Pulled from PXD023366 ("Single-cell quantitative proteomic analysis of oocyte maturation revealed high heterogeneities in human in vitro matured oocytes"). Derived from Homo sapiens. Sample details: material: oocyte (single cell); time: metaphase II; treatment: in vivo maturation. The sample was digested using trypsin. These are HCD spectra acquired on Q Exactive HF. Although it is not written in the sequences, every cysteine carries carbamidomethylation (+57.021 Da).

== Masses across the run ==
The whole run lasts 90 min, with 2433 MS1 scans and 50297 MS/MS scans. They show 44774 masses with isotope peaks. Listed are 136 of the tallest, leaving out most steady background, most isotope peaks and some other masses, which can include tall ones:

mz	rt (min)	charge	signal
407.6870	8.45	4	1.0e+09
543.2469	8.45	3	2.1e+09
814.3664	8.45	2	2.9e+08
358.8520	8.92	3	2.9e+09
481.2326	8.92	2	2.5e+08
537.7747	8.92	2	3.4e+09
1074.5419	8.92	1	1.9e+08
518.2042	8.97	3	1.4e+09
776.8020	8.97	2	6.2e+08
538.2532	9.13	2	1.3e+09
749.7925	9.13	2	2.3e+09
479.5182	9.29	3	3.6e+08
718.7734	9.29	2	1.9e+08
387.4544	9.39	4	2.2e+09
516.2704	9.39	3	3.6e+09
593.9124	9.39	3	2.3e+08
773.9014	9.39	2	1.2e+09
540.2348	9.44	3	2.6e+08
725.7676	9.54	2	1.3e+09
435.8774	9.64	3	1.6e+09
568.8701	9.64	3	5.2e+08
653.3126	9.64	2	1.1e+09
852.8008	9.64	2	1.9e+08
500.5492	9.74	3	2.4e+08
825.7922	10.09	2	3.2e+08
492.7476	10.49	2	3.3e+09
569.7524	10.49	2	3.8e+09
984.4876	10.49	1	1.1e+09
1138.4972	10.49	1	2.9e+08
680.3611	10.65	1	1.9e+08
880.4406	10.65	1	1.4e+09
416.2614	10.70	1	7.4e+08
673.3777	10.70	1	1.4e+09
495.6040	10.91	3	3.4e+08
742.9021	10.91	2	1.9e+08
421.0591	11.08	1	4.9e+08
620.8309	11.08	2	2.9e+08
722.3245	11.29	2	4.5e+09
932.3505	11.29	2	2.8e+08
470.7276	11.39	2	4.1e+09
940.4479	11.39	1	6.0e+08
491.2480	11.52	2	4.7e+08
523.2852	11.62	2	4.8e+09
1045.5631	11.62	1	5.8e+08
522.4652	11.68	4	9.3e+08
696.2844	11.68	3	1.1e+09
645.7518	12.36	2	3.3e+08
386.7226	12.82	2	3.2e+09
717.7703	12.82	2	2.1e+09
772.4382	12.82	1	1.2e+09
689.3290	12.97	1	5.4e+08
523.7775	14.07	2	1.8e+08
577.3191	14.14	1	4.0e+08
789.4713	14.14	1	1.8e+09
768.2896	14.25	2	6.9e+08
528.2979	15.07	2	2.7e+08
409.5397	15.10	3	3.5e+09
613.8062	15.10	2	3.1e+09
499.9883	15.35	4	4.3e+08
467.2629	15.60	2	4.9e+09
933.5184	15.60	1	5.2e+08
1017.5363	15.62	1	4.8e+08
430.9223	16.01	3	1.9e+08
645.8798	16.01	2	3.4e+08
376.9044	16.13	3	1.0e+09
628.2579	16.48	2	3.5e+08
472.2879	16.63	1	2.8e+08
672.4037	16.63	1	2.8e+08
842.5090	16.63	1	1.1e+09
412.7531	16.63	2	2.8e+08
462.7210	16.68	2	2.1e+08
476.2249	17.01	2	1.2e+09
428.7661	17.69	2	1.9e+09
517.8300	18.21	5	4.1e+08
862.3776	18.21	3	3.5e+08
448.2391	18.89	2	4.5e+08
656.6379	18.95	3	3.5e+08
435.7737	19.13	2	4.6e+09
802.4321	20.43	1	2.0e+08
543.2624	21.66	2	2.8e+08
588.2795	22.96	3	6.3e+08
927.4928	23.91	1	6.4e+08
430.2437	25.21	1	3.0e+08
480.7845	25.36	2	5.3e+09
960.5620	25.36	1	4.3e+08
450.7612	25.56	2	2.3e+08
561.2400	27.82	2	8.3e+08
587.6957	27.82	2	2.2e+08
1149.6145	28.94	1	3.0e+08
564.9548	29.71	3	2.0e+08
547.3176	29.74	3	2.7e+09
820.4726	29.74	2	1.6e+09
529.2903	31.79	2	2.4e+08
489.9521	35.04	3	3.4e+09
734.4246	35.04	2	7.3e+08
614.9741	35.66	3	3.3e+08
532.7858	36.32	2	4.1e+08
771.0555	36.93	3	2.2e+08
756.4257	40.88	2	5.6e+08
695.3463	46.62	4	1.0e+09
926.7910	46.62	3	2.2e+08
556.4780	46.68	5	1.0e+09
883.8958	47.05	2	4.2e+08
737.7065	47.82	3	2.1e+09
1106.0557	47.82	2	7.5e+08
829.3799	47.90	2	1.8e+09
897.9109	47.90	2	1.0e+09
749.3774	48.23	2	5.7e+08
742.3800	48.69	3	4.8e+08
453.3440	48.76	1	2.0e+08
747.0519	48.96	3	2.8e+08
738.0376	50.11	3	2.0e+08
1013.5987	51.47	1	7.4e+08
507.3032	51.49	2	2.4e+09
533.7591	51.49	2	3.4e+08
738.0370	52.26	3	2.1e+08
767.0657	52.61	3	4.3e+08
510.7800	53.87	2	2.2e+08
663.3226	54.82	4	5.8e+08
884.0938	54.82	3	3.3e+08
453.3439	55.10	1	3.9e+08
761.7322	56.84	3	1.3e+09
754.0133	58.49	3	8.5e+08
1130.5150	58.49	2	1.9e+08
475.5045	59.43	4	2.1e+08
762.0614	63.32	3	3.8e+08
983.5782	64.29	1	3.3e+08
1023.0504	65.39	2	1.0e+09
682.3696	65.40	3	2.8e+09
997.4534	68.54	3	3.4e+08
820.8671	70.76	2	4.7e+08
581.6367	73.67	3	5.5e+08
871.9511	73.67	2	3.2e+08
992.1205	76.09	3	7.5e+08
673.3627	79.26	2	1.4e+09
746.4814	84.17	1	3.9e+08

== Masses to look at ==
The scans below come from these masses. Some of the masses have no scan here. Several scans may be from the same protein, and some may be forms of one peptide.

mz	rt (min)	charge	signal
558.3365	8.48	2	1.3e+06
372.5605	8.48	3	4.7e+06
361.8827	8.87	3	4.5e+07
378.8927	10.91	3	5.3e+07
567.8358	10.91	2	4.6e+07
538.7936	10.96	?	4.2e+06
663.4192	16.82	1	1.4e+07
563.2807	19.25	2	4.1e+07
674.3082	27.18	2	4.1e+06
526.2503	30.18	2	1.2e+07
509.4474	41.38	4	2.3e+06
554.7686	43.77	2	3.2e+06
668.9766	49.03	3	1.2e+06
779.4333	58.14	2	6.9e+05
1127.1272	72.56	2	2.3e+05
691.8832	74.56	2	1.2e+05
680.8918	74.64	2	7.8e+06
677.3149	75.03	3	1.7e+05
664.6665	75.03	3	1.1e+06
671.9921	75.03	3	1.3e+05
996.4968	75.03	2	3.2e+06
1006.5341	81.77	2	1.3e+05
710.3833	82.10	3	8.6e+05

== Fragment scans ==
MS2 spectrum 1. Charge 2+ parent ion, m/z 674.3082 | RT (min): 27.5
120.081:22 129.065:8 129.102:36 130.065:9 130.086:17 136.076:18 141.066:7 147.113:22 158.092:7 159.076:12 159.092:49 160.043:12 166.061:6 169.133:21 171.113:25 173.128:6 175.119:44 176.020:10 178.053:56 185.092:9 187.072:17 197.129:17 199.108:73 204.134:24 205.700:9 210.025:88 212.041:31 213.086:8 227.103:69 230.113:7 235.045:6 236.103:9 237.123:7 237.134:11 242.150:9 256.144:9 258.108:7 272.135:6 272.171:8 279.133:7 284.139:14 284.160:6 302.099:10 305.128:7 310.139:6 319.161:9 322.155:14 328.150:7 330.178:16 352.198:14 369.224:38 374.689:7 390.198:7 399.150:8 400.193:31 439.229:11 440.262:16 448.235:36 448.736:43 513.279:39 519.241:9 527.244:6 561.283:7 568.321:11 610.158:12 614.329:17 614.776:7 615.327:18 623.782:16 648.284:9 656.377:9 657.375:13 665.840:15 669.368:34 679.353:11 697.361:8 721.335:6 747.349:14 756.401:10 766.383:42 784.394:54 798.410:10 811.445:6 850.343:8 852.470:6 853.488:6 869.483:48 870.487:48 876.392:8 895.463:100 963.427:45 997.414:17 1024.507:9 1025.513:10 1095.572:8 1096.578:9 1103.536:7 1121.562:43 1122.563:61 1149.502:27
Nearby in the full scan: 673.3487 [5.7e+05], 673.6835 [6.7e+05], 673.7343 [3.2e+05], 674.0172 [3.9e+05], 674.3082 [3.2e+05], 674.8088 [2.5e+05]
Match: TPWSEVEEADGK
P(correct): 0.99
Interpreted peaks: y1-H2O at 129.10 | y1-NH3 at 130.09 | y1 at 147.11 | imm(W) at 159.09 | a2 at 171.11 | b2 at 199.11 | y2 at 204.13 | y3 at 319.16 | y4 at 390.20 | y5 at 519.24 | y11-H2O++ at 614.78 | y11++ at 623.78 | y6 at 648.28 | y7 at 747.35 | y8 at 876.39 | y9 at 963.43 | y10 at 1149.50
Likely interfering peptide: RQDLPSSLPEPETQAPPR/3 at m/z 673.35, with y1 at 175.12 | y2 at 272.17 | y3 at 369.22 | b3 at 400.19 | y4 at 440.26 | b4 at 513.28 | y5 at 568.32 | y6 at 669.37 | b6 at 697.36 | b7 at 784.39 | y7 at 798.41 | y8 at 895.46 | y9 at 1024.51 | y10 at 1121.56

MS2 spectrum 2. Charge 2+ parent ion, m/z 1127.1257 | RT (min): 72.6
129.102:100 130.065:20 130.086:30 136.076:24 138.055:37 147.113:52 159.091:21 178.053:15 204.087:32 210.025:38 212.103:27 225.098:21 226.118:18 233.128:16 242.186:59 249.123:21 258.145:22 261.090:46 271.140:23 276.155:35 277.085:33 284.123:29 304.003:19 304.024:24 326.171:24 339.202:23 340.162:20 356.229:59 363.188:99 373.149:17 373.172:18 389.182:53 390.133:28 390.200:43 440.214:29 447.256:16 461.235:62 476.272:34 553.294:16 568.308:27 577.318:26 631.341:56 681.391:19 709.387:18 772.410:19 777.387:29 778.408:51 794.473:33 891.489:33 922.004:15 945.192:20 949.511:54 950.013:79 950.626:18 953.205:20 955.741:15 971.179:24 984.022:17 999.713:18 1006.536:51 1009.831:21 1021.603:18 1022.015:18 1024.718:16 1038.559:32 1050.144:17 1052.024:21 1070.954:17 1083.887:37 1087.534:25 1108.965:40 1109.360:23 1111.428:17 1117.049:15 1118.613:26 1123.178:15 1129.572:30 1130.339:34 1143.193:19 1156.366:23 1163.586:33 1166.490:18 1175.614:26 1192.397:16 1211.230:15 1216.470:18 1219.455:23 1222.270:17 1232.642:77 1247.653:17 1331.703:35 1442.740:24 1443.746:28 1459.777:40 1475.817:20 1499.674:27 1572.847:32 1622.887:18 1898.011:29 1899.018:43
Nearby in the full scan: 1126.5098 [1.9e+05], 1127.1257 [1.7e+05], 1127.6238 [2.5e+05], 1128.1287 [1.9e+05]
Match: LKNPDLIQVGHFLFGLANEK
P(correct): 0.99
Interpreted peaks: y1-H2O at 129.10 | y1-NH3 at 130.09 | y1 at 147.11 | b2 at 242.19 | y2-H2O at 258.15 | y2 at 276.16 | internal PDL at 326.17 | b3-NH3 at 339.20 | b3 at 356.23 | y3-NH3 at 373.17 | y3 at 390.20 | internal NPDL at 440.21 | y4 at 461.24 | b5 at 568.31 | y6 at 631.34 | b6 at 681.39 | y7 at 778.41 | b7 at 794.47 | y8 at 891.49 | y17++ at 949.51 | y17++ iso1 at 950.01 | y18++ at 1006.54 | b9 at 1021.60 | y9 at 1038.56 | parent-NH3++ at 1118.61 | y10 at 1175.61 | y11 at 1232.64 | y12 at 1331.70 | y13-NH3 at 1442.74 | y13-NH3 iso1 at 1443.75 | y13 at 1459.78 | y14 at 1572.85 | b14 at 1622.89 | y17 at 1898.01 | y17 iso1 at 1899.02

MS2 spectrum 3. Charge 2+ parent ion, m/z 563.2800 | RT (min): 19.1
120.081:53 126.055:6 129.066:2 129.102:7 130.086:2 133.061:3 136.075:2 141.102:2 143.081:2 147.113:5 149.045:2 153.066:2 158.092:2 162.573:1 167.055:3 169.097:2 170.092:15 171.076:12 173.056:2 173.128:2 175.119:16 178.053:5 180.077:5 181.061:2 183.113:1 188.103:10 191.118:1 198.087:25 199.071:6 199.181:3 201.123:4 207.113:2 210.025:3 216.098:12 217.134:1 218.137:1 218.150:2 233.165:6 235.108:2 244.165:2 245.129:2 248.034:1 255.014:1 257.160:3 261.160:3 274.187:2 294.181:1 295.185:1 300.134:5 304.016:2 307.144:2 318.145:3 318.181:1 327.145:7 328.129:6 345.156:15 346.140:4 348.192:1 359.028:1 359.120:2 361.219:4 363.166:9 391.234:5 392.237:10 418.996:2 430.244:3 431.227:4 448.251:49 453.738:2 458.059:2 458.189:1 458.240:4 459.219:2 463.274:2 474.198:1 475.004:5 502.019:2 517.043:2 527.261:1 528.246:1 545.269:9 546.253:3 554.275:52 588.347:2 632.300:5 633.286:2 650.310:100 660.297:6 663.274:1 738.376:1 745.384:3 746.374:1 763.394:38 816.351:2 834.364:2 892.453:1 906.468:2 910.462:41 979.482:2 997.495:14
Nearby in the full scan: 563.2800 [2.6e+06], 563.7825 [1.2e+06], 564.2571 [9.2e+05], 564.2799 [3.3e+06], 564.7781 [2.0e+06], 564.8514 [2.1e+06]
Match: QSFLSDSSVR
P(correct): 0.99
Interpreted peaks: imm(F) at 120.08 | y1-NH3 at 158.09 | internal LS-CO at 173.13 | y1 at 175.12 | internal LS-H2O at 183.11 | a2 at 188.10 | b2-H2O at 198.09 | b2-NH3 at 199.07 | internal LS at 201.12 | internal SF-CO at 207.11 | b2 at 216.10 | internal FL-CO at 233.17 | internal SF at 235.11 | y2-NH3 at 257.16 | internal FL at 261.16 | y2 at 274.19 | b3-H2O at 345.16 | b3-NH3 at 346.14 | internal SFL at 348.19 | y3 at 361.22 | b3 at 363.17 | y4-H2O at 430.24 | y4-NH3 at 431.23 | y4 at 448.25 | b4-H2O at 458.24 | b4-NH3 at 459.22 | b5-H2O at 545.27 | b5-NH3 at 546.25 | parent-H2O++ at 554.28 | y6-H2O at 632.30 | y6-NH3 at 633.29 | y6 at 650.31 | b6-H2O at 660.30 | y7-H2O at 745.38 | y7-NH3 at 746.37 | y7 at 763.39 | b8-H2O at 834.36 | y8-H2O at 892.45 | y8 at 910.46 | y9-H2O at 979.48 | y9 at 997.50

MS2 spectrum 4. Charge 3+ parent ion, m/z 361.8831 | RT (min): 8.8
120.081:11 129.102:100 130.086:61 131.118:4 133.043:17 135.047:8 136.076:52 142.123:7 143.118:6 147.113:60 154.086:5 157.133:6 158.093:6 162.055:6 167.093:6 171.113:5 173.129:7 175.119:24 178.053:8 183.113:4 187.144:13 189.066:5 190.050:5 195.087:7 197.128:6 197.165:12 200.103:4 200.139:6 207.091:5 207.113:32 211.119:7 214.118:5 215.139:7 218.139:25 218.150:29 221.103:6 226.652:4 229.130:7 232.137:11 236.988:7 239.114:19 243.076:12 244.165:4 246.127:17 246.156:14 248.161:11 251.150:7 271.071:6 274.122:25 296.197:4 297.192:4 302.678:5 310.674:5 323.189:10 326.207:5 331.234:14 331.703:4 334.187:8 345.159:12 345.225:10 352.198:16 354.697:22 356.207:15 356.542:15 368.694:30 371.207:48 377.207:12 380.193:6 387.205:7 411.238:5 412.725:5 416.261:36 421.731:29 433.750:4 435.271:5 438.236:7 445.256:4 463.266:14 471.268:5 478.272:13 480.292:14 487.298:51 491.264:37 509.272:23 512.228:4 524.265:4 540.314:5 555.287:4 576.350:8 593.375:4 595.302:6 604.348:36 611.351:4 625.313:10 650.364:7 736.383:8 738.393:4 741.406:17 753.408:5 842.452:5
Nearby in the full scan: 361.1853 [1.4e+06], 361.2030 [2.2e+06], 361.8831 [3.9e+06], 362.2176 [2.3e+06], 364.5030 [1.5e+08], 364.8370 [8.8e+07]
Match: KLTHLCLAK
P(correct): 0.99
Interpreted peaks: y1-H2O at 129.10 | y1-NH3 at 130.09 | imm(C(cam)) at 133.04 | y1 at 147.11 | y2-H2O at 200.14 | y2 at 218.15 | b4-NH3++ at 232.14 | b5++ at 297.19 | y5++ at 302.68 | b3-NH3 at 326.21 | y3 at 331.23 | internal LTH-H2O at 334.19 | internal CLA at 345.16 | internal LTH at 352.20 | parent-NH3+++ at 356.21 | parent-NH3+++ iso1 at 356.54 | b6-NH3++ at 368.69 | y6++ at 371.21 | b6++ at 377.21 | internal LCL at 387.21 | y7-H2O++ at 412.73 | y7++ at 421.73 | b7++ at 433.75 | b4-NH3 at 463.27 | y8++ at 478.27 | b4 at 480.29 | y4 at 491.26 | internal THLC at 512.23 | internal HLCL at 524.27 | b5-NH3 at 576.35 | b5 at 593.38 | y5 at 604.35 | b6-NH3 at 736.38 | y6 at 741.41 | b6 at 753.41 | y7 at 842.45

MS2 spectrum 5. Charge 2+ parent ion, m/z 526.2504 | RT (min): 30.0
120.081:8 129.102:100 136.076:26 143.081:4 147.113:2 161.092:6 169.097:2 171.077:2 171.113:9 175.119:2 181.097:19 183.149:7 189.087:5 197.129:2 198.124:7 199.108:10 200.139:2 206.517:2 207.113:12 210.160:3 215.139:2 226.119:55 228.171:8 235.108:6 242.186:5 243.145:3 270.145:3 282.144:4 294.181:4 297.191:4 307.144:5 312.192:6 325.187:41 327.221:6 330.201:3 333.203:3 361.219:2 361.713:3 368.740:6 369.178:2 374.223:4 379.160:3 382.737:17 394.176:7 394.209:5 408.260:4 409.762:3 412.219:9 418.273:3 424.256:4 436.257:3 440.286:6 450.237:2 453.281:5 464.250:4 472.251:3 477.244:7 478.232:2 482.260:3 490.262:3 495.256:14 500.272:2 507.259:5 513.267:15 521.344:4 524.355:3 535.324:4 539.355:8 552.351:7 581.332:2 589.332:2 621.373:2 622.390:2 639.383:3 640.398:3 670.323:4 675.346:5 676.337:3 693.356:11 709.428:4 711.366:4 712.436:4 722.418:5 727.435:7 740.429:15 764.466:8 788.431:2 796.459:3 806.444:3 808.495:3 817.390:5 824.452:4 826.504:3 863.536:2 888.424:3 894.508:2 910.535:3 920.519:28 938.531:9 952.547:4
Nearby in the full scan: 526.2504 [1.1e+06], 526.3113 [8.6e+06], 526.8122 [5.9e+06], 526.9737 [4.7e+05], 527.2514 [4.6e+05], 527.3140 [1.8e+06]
Match: YAFYLSCK
P(correct): 0.90
Interpreted peaks: imm(F) at 120.08 | y1-H2O at 129.10 | imm(Y) at 136.08 | y1 at 147.11 | a2 at 207.11 | b2 at 235.11 | y2 at 307.14 | y3 at 394.18 | y4 at 507.26 | y5 at 670.32 | y6 at 817.39 | y7 at 888.42

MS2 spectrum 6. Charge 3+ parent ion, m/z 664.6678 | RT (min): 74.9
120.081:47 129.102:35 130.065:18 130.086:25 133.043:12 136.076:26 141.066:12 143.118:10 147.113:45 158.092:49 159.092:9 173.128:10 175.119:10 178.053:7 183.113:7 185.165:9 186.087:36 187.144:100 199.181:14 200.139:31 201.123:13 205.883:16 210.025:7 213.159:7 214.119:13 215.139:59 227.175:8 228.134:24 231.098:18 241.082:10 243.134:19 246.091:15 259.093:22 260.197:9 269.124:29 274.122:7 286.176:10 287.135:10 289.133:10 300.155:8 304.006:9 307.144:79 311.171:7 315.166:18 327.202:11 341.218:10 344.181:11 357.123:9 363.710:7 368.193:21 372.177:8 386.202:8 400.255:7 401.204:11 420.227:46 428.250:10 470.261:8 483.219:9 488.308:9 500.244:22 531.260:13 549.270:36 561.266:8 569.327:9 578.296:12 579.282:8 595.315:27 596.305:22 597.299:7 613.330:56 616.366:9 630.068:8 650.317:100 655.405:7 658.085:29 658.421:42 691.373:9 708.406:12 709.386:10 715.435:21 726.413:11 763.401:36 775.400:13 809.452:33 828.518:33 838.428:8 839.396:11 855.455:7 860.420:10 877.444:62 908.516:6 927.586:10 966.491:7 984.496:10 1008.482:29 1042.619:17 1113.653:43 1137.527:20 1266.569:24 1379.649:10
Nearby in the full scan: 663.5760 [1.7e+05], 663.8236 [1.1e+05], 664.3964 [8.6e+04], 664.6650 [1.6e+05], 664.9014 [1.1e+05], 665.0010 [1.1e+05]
Match: NATVNILEEMNLTELCK
P(correct): 0.99
Interpreted peaks: y1-H2O at 129.10 | y1-NH3 at 130.09 | imm(C(cam)) at 133.04 | y1 at 147.11 | a2 at 158.09 | internal TV-CO at 173.13 | internal TV-H2O at 183.11 | b2 at 186.09 | internal LT-CO at 187.14 | internal IL-CO at 199.18 | internal NI-CO at 200.14 | internal TV at 201.12 | internal VN at 214.12 | internal LT at 215.14 | internal IL at 227.18 | internal NI at 228.13 | internal TE at 231.10 | internal EE-H2O at 241.08 | internal LE at 243.13 | internal MN at 246.09 | internal EE at 259.09 | b3-H2O at 269.12 | internal LC at 274.12 | b3 at 287.14 | y2-H2O at 289.13 | y2 at 307.14 | internal TVN at 315.17 | internal VNI at 327.20 | internal NIL at 341.22 | internal LTE at 344.18 | b4-H2O at 368.19 | internal LEE at 372.18 | b4 at 386.20 | y3 at 420.23 | internal TVNI at 428.25 | internal NILE at 470.26 | b5-NH3 at 483.22 | b5 at 500.24 | y4-H2O at 531.26 | y4 at 549.27 | b6-H2O at 595.32 | b6-NH3 at 596.31 | b6 at 613.33 | y5 at 650.32 | b7-H2O at 708.41 | b7-NH3 at 709.39 | b7 at 726.41 | y6 at 763.40 | b8-NH3 at 838.43 | b8 at 855.46 | y7-NH3 at 860.42 | y7 at 877.44 | b9-H2O at 966.49 | b9 at 984.50 | y8 at 1008.48 | y9 at 1137.53 | y10 at 1266.57 | y11 at 1379.65

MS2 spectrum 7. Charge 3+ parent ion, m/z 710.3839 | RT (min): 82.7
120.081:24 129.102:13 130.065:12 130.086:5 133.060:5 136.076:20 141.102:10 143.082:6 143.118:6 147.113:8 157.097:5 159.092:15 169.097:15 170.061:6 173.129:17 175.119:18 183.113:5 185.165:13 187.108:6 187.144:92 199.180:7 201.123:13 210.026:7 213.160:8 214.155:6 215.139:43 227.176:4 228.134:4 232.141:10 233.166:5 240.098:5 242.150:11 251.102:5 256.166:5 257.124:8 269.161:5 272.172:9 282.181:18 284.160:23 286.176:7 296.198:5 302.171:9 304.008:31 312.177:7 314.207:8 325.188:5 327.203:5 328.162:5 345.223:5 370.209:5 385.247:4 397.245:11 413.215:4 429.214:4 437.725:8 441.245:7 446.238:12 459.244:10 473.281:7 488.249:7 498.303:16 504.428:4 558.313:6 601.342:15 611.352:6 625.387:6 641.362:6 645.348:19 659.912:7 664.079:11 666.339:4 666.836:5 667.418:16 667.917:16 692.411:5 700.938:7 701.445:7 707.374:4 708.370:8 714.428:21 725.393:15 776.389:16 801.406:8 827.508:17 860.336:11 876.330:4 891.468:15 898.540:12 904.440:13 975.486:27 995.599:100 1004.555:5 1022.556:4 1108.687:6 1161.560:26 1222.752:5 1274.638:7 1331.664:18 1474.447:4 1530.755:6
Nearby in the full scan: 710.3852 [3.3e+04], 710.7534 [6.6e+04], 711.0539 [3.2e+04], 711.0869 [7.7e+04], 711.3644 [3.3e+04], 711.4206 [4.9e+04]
Match: TLSLLAAQGLWAQMSVFHR
P(correct): 0.99
Interpreted peaks: imm(F) at 120.08 | imm(W) at 159.09 | y1 at 175.12 | a2 at 187.14 | b2 at 215.14 | internal LAA at 256.17 | internal AQG at 257.12 | b3-H2O at 284.16 | internal LSL-H2O at 296.20 | b3 at 302.17 | y2 at 312.18 | internal LSL at 314.21 | internal AAQG at 328.16 | internal AQGL at 370.21 | internal SLLA at 385.25 | b4-H2O at 397.25 | y3 at 459.24 | y8++ at 488.25 | y4 at 558.31 | y5 at 645.35 | y11++ at 666.34 | y11++ iso1 at 666.84 | y6 at 776.39 | y14++ at 801.41 | y7 at 904.44 | y8 at 975.49 | y9 at 1161.56 | y10 at 1274.64 | y11 at 1331.66 | y13 at 1530.76

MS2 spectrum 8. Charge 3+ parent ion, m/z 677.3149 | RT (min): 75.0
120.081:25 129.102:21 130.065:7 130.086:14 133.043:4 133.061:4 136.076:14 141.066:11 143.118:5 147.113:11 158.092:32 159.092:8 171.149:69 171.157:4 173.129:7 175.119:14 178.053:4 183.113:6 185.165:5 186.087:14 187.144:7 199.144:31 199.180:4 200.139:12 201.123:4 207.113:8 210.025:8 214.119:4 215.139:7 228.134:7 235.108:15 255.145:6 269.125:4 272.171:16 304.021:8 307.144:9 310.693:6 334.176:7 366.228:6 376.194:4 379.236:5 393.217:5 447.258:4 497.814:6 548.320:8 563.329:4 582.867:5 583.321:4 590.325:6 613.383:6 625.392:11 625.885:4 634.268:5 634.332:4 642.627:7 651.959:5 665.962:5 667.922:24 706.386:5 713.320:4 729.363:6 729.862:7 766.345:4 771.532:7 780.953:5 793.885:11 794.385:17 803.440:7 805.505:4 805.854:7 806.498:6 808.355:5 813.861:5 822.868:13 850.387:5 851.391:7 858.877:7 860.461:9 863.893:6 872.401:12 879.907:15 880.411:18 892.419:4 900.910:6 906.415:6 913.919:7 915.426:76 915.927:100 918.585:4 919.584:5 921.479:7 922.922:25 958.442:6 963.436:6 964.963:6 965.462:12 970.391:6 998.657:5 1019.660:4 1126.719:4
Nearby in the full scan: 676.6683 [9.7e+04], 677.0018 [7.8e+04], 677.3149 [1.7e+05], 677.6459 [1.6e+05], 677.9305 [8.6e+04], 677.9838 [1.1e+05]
Match: NATVNILEEMNLTELCK with a calcium ion in place of two protons (+37.947 Da); the site is not settled
P(correct): 0.40
Interpreted peaks: y1-H2O at 129.10 | y1-NH3 at 130.09 | imm(C(cam)) at 133.04 | y1 at 147.11 | a2 at 158.09 | b2 at 186.09 | b3-H2O at 269.13 | y2 at 307.14 | y13-H2O++ at 813.86 | y13++ at 822.87 | y14-NH3++ at 863.89 | y14++ at 872.40 | y15-H2O++ at 913.92 | y15++ at 922.92 | y16++ at 958.44

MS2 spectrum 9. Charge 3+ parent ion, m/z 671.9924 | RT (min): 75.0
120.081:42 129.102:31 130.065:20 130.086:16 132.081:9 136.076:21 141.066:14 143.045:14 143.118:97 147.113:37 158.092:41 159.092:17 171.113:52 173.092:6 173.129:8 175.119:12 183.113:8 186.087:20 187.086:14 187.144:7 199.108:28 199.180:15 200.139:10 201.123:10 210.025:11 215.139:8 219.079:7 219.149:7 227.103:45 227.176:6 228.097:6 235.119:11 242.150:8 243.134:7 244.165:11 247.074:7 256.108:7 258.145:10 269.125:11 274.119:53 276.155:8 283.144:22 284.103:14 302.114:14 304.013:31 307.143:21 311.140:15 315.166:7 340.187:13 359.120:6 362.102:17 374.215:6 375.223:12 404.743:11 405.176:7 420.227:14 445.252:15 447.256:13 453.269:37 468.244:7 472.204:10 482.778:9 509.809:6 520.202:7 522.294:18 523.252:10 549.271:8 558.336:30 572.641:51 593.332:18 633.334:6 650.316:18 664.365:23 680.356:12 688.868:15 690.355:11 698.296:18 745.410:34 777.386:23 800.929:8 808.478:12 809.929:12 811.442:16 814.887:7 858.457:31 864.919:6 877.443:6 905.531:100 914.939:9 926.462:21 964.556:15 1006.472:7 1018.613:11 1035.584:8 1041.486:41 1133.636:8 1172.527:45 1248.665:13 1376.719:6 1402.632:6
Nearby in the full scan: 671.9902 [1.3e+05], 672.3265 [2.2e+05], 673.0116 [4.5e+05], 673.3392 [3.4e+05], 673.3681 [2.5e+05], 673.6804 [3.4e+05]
Match: NATVNILEEMNLTELCK plus a sodium ion in place of a proton (+21.982 Da), site not determined
P(correct): 0.40
Interpreted peaks: y1-H2O at 129.10 | y1-NH3 at 130.09 | y1 at 147.11 | a2 at 158.09 | b2 at 186.09 | b3-H2O at 269.13 | y2 at 307.14 | y3 at 420.23 | y4 at 549.27 | y5 at 650.32 | y13++ at 814.89 | b8 at 877.44 | y15++ at 914.94 | b9 at 1006.47

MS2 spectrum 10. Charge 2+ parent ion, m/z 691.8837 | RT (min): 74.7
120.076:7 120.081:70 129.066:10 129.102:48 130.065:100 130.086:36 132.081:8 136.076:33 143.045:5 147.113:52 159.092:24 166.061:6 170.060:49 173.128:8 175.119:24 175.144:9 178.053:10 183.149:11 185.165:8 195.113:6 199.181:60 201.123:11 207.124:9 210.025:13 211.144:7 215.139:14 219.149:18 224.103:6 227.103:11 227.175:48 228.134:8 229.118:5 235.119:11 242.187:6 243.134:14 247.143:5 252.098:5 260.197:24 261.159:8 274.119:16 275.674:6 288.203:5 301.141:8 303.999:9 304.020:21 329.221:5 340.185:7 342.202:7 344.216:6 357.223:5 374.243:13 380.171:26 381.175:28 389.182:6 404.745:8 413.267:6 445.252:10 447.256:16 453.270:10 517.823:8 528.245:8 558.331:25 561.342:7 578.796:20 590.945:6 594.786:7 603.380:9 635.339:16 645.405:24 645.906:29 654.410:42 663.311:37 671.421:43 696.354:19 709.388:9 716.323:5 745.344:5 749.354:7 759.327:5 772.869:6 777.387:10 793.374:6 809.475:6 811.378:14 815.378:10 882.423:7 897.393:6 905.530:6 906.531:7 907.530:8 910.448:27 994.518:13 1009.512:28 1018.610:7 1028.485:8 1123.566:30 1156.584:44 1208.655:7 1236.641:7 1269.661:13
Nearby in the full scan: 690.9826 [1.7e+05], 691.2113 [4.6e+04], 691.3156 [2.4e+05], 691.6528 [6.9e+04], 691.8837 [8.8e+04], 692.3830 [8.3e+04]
Match: ILFVVDGLDELK plus a sodium ion in place of a proton (+21.982 Da), site not determined
P(correct): 0.90
Interpreted peaks: imm(F) at 120.08 | y1-H2O at 129.10 | y1-NH3 at 130.09 | y1 at 147.11 | a2 at 199.18 | b2 at 227.18 | y2-H2O at 242.19 | y2 at 260.20 | b3 at 374.24 | y10++ at 578.80 | y11++ at 635.34 | y6 at 696.35 | y7-H2O at 793.37 | y7 at 811.38 | y8 at 910.45 | b9 at 994.52 | y9 at 1009.51 | b10 at 1123.57 | y10 at 1156.58 | a11 at 1208.66 | b11 at 1236.64 | y11 at 1269.66

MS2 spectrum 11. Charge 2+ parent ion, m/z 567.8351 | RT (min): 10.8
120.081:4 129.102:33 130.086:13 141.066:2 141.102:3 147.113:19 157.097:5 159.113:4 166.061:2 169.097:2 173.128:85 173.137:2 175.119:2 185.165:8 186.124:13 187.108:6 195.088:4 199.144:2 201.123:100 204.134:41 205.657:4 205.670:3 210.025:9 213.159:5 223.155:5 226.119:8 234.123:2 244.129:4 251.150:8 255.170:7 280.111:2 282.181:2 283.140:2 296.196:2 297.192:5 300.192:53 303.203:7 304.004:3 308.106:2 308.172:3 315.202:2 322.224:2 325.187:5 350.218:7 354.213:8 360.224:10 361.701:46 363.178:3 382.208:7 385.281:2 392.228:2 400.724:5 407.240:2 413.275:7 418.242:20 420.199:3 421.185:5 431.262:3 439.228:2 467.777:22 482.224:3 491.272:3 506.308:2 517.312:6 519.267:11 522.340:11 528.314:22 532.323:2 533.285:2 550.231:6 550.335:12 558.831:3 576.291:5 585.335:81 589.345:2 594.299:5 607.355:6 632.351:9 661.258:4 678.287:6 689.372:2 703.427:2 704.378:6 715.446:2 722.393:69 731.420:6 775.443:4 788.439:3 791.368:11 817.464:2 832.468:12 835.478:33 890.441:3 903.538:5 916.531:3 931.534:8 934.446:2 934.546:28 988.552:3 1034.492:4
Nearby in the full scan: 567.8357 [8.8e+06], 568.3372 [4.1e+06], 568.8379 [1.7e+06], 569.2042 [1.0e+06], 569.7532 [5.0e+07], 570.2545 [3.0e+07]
Match: TVVLHGPAGVGK
P(correct): 0.99
Interpreted peaks: y1-H2O at 129.10 | y1-NH3 at 130.09 | internal PA-CO at 141.10 | y1 at 147.11 | internal GV at 157.10 | internal PA at 169.10 | a2 at 173.13 | internal VL-CO at 185.17 | y2-H2O at 186.12 | y2-NH3 at 187.11 | internal HG at 195.09 | internal VV at 199.14 | b2 at 201.12 | y2 at 204.13 | internal VL at 213.16 | internal LH-CO at 223.16 | internal GPA at 226.12 | internal LH at 251.15 | b3-H2O at 282.18 | internal GPAG at 283.14 | b3 at 300.19 | y3 at 303.20 | internal LHG at 308.17 | internal PAGV at 325.19 | internal VLH at 350.22 | y4 at 360.22 | y8++ at 361.70 | internal HGPA at 363.18 | internal PAGVG at 382.21 | a4 at 385.28 | internal VLHG at 407.24 | b4 at 413.28 | y9++ at 418.24 | y5 at 431.26 | y10++ at 467.78 | y11++ at 517.31 | a5 at 522.34 | y6 at 528.31 | b5-H2O at 532.32 | b5 at 550.34 | parent-H2O++ at 558.83 | y7 at 585.34 | b6-H2O at 589.35 | b6 at 607.36 | y8 at 722.39 | b8 at 775.44 | b9 at 832.47 | y9 at 835.48 | a10 at 903.54 | b10 at 931.53 | y10 at 934.55 | b11 at 988.55

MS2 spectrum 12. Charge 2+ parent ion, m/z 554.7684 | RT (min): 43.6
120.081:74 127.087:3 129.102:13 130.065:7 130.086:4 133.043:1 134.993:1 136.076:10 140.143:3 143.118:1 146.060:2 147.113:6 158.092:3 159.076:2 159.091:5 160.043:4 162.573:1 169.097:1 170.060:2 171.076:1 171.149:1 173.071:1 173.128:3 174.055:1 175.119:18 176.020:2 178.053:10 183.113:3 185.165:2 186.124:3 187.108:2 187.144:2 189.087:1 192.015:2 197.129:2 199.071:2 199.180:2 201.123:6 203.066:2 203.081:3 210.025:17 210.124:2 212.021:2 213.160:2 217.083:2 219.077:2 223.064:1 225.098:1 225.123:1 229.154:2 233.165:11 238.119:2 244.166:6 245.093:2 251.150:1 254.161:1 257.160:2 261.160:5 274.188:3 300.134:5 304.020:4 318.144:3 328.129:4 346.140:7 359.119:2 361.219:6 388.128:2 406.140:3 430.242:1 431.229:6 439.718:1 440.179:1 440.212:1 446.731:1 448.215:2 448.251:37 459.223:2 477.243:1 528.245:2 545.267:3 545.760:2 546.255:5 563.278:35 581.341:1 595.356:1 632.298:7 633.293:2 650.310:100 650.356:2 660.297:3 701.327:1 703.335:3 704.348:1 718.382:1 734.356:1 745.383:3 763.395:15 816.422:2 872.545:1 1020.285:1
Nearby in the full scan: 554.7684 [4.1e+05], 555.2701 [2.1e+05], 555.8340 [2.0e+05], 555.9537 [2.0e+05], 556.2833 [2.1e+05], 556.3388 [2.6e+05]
Against scan 3, this peptide measures about 17.02 Da lighter. The peaks in common include scan 3's y1, y2, y3, y4, y6 and y7. Moved by the same mass: scan 3's b2 to 199.07, b3 to 346.14.
Match: [Gln->pyro-Glu]-QSFLSDSSVR
P(correct): 0.99
Interpreted peaks: imm(F) at 120.08 | y1-NH3 at 158.09 | internal SV-H2O at 169.10 | a2 at 171.08 | internal LS-CO at 173.13 | y1 at 175.12 | internal LS-H2O at 183.11 | internal SV at 187.11 | b2 at 199.07 | internal LS at 201.12 | internal SD at 203.07 | internal FL-CO at 233.17 | y2-NH3 at 257.16 | internal FL at 261.16 | y2 at 274.19 | a3 at 318.14 | b3-H2O at 328.13 | b3 at 346.14 | y3 at 361.22 | y4-H2O at 430.24 | y4-NH3 at 431.23 | y8-H2O++ at 446.73 | y4 at 448.25 | b4 at 459.22 | b5-H2O at 528.25 | y5-H2O at 545.27 | parent-H2O++ at 545.76 | b5 at 546.26 | y5 at 563.28 | y6-H2O at 632.30 | y6 at 650.31 | y7-H2O at 745.38 | y7 at 763.40

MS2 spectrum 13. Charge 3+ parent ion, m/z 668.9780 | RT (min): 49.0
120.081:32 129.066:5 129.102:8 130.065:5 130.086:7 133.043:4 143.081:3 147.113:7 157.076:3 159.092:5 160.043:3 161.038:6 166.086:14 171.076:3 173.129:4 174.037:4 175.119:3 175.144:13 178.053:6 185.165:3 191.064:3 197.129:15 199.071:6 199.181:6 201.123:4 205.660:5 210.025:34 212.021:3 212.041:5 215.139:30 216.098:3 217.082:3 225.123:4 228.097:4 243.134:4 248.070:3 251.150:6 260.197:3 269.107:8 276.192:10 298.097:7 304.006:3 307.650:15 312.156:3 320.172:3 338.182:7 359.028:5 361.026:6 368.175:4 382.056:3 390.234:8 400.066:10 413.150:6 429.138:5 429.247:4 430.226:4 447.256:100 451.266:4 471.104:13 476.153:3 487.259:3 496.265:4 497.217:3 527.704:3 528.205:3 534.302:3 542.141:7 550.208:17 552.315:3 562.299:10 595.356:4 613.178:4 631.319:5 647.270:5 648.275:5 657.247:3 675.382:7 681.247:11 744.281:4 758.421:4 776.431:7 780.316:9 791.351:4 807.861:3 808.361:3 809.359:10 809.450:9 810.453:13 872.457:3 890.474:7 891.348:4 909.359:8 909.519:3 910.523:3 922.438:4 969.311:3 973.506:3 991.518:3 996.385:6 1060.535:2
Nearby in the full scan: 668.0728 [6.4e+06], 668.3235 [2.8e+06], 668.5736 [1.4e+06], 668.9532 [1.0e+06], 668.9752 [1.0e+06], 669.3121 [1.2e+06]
Match: EISIHLTNTSEVMHCSF
P(correct): 0.99
Interpreted peaks: imm(F) at 120.08 | imm(C(cam)) at 133.04 | y1 at 166.09 | a2 at 215.14 | b2-H2O at 225.12 | b2 at 243.13 | b3-H2O at 312.16 | internal SIH-H2O at 320.17 | internal SIH at 338.18 | internal VMH at 368.18 | y3 at 413.15 | internal MHC at 429.14 | internal LTNT at 430.23 | internal ISIH at 451.27 | b9-H2O++ at 496.27 | internal EVMH at 497.22 | internal VMHC at 528.21 | y4 at 550.21 | b5-H2O at 562.30 | b6-H2O at 675.38 | y5 at 681.25 | b7-H2O at 776.43 | y6 at 780.32 | b8-H2O at 890.47 | y7-H2O at 891.35 | y7 at 909.36 | b9-H2O at 991.52 | y8 at 996.39

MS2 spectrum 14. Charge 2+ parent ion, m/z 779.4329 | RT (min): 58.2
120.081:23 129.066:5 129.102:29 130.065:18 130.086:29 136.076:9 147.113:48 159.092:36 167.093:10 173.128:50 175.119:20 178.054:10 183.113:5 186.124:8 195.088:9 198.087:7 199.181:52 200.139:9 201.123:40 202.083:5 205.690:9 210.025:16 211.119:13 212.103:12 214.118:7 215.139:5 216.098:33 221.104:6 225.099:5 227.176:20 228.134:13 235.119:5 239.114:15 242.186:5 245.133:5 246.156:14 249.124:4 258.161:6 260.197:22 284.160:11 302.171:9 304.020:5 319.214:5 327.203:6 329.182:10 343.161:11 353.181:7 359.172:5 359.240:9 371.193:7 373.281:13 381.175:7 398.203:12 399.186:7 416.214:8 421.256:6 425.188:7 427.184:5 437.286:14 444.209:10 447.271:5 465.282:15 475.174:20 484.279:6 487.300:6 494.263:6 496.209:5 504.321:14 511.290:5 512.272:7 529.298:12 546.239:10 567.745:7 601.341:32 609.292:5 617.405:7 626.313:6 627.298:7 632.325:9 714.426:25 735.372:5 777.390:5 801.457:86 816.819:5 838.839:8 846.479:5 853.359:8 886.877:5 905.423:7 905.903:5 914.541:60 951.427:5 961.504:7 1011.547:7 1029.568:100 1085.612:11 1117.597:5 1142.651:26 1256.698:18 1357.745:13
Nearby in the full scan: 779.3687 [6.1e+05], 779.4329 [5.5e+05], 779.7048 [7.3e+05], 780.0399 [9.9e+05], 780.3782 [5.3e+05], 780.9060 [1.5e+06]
Match: SLTNLDLSINQIAR
P(correct): 0.99
Interpreted peaks: a2 at 173.13 | y1 at 175.12 | b2-H2O at 183.11 | internal TN-H2O at 198.09 | internal NL-CO at 200.14 | b2 at 201.12 | internal LT at 215.14 | internal TN at 216.10 | internal NL at 228.13 | y2 at 246.16 | b3-H2O at 284.16 | b3 at 302.17 | internal LTN at 329.18 | internal NLD at 343.16 | y3 at 359.24 | b4-H2O at 398.20 | b4-NH3 at 399.19 | b4 at 416.21 | internal TNLD at 444.21 | y4 at 487.30 | b5-H2O at 511.29 | b5-NH3 at 512.27 | b5 at 529.30 | y5 at 601.34 | b6-H2O at 626.31 | b6-NH3 at 627.30 | y6 at 714.43 | y7 at 801.46 | y8 at 914.54 | y9 at 1029.57 | y10 at 1142.65 | y11 at 1256.70 | y12 at 1357.75

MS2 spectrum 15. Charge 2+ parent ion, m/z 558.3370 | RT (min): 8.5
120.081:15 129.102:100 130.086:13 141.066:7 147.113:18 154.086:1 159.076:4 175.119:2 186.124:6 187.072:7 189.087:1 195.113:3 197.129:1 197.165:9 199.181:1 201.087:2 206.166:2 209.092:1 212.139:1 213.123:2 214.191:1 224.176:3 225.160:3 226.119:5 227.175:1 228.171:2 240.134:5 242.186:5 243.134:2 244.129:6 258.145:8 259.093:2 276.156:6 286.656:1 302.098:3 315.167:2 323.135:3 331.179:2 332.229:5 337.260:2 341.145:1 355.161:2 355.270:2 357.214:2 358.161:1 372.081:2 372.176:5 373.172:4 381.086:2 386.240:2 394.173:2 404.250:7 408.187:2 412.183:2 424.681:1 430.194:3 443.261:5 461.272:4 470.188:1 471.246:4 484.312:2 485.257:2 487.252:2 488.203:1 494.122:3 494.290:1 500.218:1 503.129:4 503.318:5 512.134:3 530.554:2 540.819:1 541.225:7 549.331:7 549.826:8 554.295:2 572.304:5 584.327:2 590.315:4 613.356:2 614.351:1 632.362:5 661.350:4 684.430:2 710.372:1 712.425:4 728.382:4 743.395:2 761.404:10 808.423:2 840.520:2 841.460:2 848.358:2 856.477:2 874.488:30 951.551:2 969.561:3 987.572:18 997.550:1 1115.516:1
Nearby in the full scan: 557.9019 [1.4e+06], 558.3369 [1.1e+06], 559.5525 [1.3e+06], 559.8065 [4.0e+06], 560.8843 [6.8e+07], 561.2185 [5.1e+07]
Match: KLLEEVKEK
P(correct): 0.99
Interpreted peaks: y1-H2O at 129.10 | y1-NH3 at 130.09 | y1 at 147.11 | a2 at 214.19 | b2-H2O at 224.18 | b2-NH3 at 225.16 | b2 at 242.19 | y2-H2O at 258.15 | y2 at 276.16 | b3-H2O at 337.26 | b3 at 355.27 | internal EVK at 357.21 | internal EEV at 358.16 | internal LEE at 372.18 | y3-H2O at 386.24 | y3 at 404.25 | internal LEEV at 471.25 | b4 at 484.31 | y8++ at 494.29 | y4 at 503.32 | parent-H2O++ at 549.33 | parent-NH3++ at 549.83 | b5 at 613.36 | y5-H2O at 614.35 | y5 at 632.36 | a6 at 684.43 | b6 at 712.43 | y6-H2O at 743.40 | y6 at 761.40 | b7 at 840.52 | y7-H2O at 856.48 | y7 at 874.49 | b8-H2O at 951.55 | b8 at 969.56 | y8 at 987.57

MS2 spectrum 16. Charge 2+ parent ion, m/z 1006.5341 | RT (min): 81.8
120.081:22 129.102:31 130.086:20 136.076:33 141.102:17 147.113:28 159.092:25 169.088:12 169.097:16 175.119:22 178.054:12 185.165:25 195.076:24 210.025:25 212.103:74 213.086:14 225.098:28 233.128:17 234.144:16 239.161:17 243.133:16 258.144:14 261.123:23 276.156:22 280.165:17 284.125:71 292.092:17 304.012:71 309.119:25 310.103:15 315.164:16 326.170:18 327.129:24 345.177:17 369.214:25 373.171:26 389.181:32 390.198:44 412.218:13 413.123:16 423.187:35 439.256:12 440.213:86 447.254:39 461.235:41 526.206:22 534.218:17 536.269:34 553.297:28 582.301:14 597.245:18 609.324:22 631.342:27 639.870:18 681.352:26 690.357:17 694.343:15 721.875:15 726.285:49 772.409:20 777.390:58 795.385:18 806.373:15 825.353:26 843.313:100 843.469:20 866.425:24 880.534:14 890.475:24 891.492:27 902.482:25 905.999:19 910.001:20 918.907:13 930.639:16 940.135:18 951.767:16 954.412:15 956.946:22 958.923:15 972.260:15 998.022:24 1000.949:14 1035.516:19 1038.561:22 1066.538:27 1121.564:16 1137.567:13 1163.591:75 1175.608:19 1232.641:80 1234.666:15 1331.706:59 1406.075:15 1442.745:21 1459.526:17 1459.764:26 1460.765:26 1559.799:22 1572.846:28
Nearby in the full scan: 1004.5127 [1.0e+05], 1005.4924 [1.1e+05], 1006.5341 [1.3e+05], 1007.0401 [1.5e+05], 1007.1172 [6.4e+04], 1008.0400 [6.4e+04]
Relative to scan 2, the neutral mass is about 241.18 Da lighter. Shared peaks include that scan's y6, y8, y9, y10, y11, y12, y13 and y14. Moved by the same mass: scan 2's b5 to 327.13 (b3 here), b6 to 440.21 (b4 here), b7 to 553.30 (b5 here).
Match: NPDLIQVGHFLFGLANEK
P(correct): 0.99
Interpreted peaks: imm(F) at 120.08 | y1-H2O at 129.10 | y1-NH3 at 130.09 | y1 at 147.11 | b2-NH3 at 195.08 | b2 at 212.10 | y2-H2O at 258.14 | y2 at 276.16 | b3-H2O at 309.12 | b3-NH3 at 310.10 | internal PDL at 326.17 | b3 at 327.13 | y3-NH3 at 373.17 | y3 at 390.20 | a4 at 412.22 | b4-NH3 at 423.19 | internal PDLI at 439.26 | b4 at 440.21 | y4 at 461.24 | b5-NH3 at 536.27 | b5 at 553.30 | b11-NH3++ at 609.32 | y6 at 631.34 | b6 at 681.35 | y13-NH3++ at 721.88 | y15++ at 843.47 | y8 at 891.49 | parent-NH3++ at 998.02 | y9 at 1038.56 | b10 at 1121.56 | y10 at 1175.61 | y11 at 1232.64 | b11 at 1234.67 | y12 at 1331.71 | y13-NH3 at 1442.75 | y13 at 1459.76 | y13 iso1 at 1460.77 | y14 at 1572.85

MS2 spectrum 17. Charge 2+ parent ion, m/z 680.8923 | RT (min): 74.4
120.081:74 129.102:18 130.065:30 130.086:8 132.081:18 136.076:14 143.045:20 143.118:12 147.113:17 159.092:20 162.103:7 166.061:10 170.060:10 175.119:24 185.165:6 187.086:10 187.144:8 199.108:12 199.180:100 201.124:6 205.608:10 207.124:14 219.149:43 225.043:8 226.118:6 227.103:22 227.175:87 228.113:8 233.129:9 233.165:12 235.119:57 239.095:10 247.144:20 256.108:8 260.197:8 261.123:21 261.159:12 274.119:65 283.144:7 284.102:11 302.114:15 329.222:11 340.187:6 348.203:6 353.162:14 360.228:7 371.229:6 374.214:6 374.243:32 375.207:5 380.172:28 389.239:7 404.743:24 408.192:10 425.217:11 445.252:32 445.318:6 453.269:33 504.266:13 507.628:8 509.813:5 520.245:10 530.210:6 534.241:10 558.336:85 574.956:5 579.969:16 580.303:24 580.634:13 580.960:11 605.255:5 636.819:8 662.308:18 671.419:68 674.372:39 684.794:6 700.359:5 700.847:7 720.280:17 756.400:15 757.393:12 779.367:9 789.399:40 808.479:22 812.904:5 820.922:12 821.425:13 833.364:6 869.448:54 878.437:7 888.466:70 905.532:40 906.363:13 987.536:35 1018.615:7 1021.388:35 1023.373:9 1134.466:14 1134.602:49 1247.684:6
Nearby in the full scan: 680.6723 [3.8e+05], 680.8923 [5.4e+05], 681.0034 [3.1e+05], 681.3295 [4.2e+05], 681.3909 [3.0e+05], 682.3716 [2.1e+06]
Against scan 10, this peptide measures about 21.98 Da lighter. Shared peaks include that scan's b2, b3, y1 and y2. Moved by the same mass: that scan's y6 to 674.37, y7 to 789.40, y8 to 888.47, y9 to 987.54, y10 to 1134.60.
Match: ILFVVDGLDELK
P(correct): 0.99
Interpreted peaks: imm(F) at 120.08 | y1-H2O at 129.10 | y1-NH3 at 130.09 | y1 at 147.11 | a2 at 199.18 | b2 at 227.18 | y2 at 260.20 | internal LFV at 360.23 | y3-H2O at 371.23 | b3 at 374.24 | y3 at 389.24 | y4 at 504.27 | y6 at 674.37 | y7 at 789.40 | y8 at 888.47 | y9 at 987.54 | y10 at 1134.60 | y11 at 1247.68

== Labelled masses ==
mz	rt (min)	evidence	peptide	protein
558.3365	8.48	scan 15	KLLEEVKEK	NLRP7
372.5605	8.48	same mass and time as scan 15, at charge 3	KLLEEVKEK	NLRP7
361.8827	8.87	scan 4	KLTHLCLAK	NLRP7
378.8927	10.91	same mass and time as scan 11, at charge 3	TVVLHGPAGVGK	NLRP7
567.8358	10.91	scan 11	TVVLHGPAGVGK	NLRP7
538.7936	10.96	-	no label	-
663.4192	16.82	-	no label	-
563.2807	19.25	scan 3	QSFLSDSSVR	NLRP7
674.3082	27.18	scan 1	TPWSEVEEADGK	NLRP7
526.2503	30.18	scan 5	YAFYLSCK	NLRP7
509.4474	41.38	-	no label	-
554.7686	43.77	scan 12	[Gln->pyro-Glu]-QSFLSDSSVR	NLRP7
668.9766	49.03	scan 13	EISIHLTNTSEVMHCSF	NLRP7
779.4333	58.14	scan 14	SLTNLDLSINQIAR	NLRP7
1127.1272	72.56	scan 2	LKNPDLIQVGHFLFGLANEK	NLRP7
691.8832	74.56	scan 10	ILFVVDGLDELK plus a sodium ion in place of a proton (+21.982 Da), site not determined	NLRP7
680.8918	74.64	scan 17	ILFVVDGLDELK	NLRP7
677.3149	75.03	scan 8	NATVNILEEMNLTELCK and a calcium ion in place of two protons (+37.947 Da), position not fixed by the fragments (only a guess)	NLRP7, if the peptide is right
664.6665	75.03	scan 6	NATVNILEEMNLTELCK	NLRP7
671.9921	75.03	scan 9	NATVNILEEMNLTELCK + a sodium ion in place of a proton (+21.982 Da) (site open) (only a guess)	NLRP7, if the peptide is right
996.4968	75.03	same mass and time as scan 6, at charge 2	NATVNILEEMNLTELCK	NLRP7
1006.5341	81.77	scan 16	NPDLIQVGHFLFGLANEK	NLRP7
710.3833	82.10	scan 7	TLSLLAAQGLWAQMSVFHR	NLRP7

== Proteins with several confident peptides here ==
- Scans 1, 2, 3, 4, 5, 6, 7, 10, 11, 12, 13, 14, 15, 16 and 17: 13 peptides of NACHT, LRR and PYD domains-containing protein 7 (NLRP7, Q8WX94). These scans cover residues 41-52, 69-85, 173-184, 206-213, 248-259, 414-432, 510-529, 593-609, 684-693, 847-855, 904-917 and 949-957 of its 980 residues. Scans 8 and 9 may belong here too.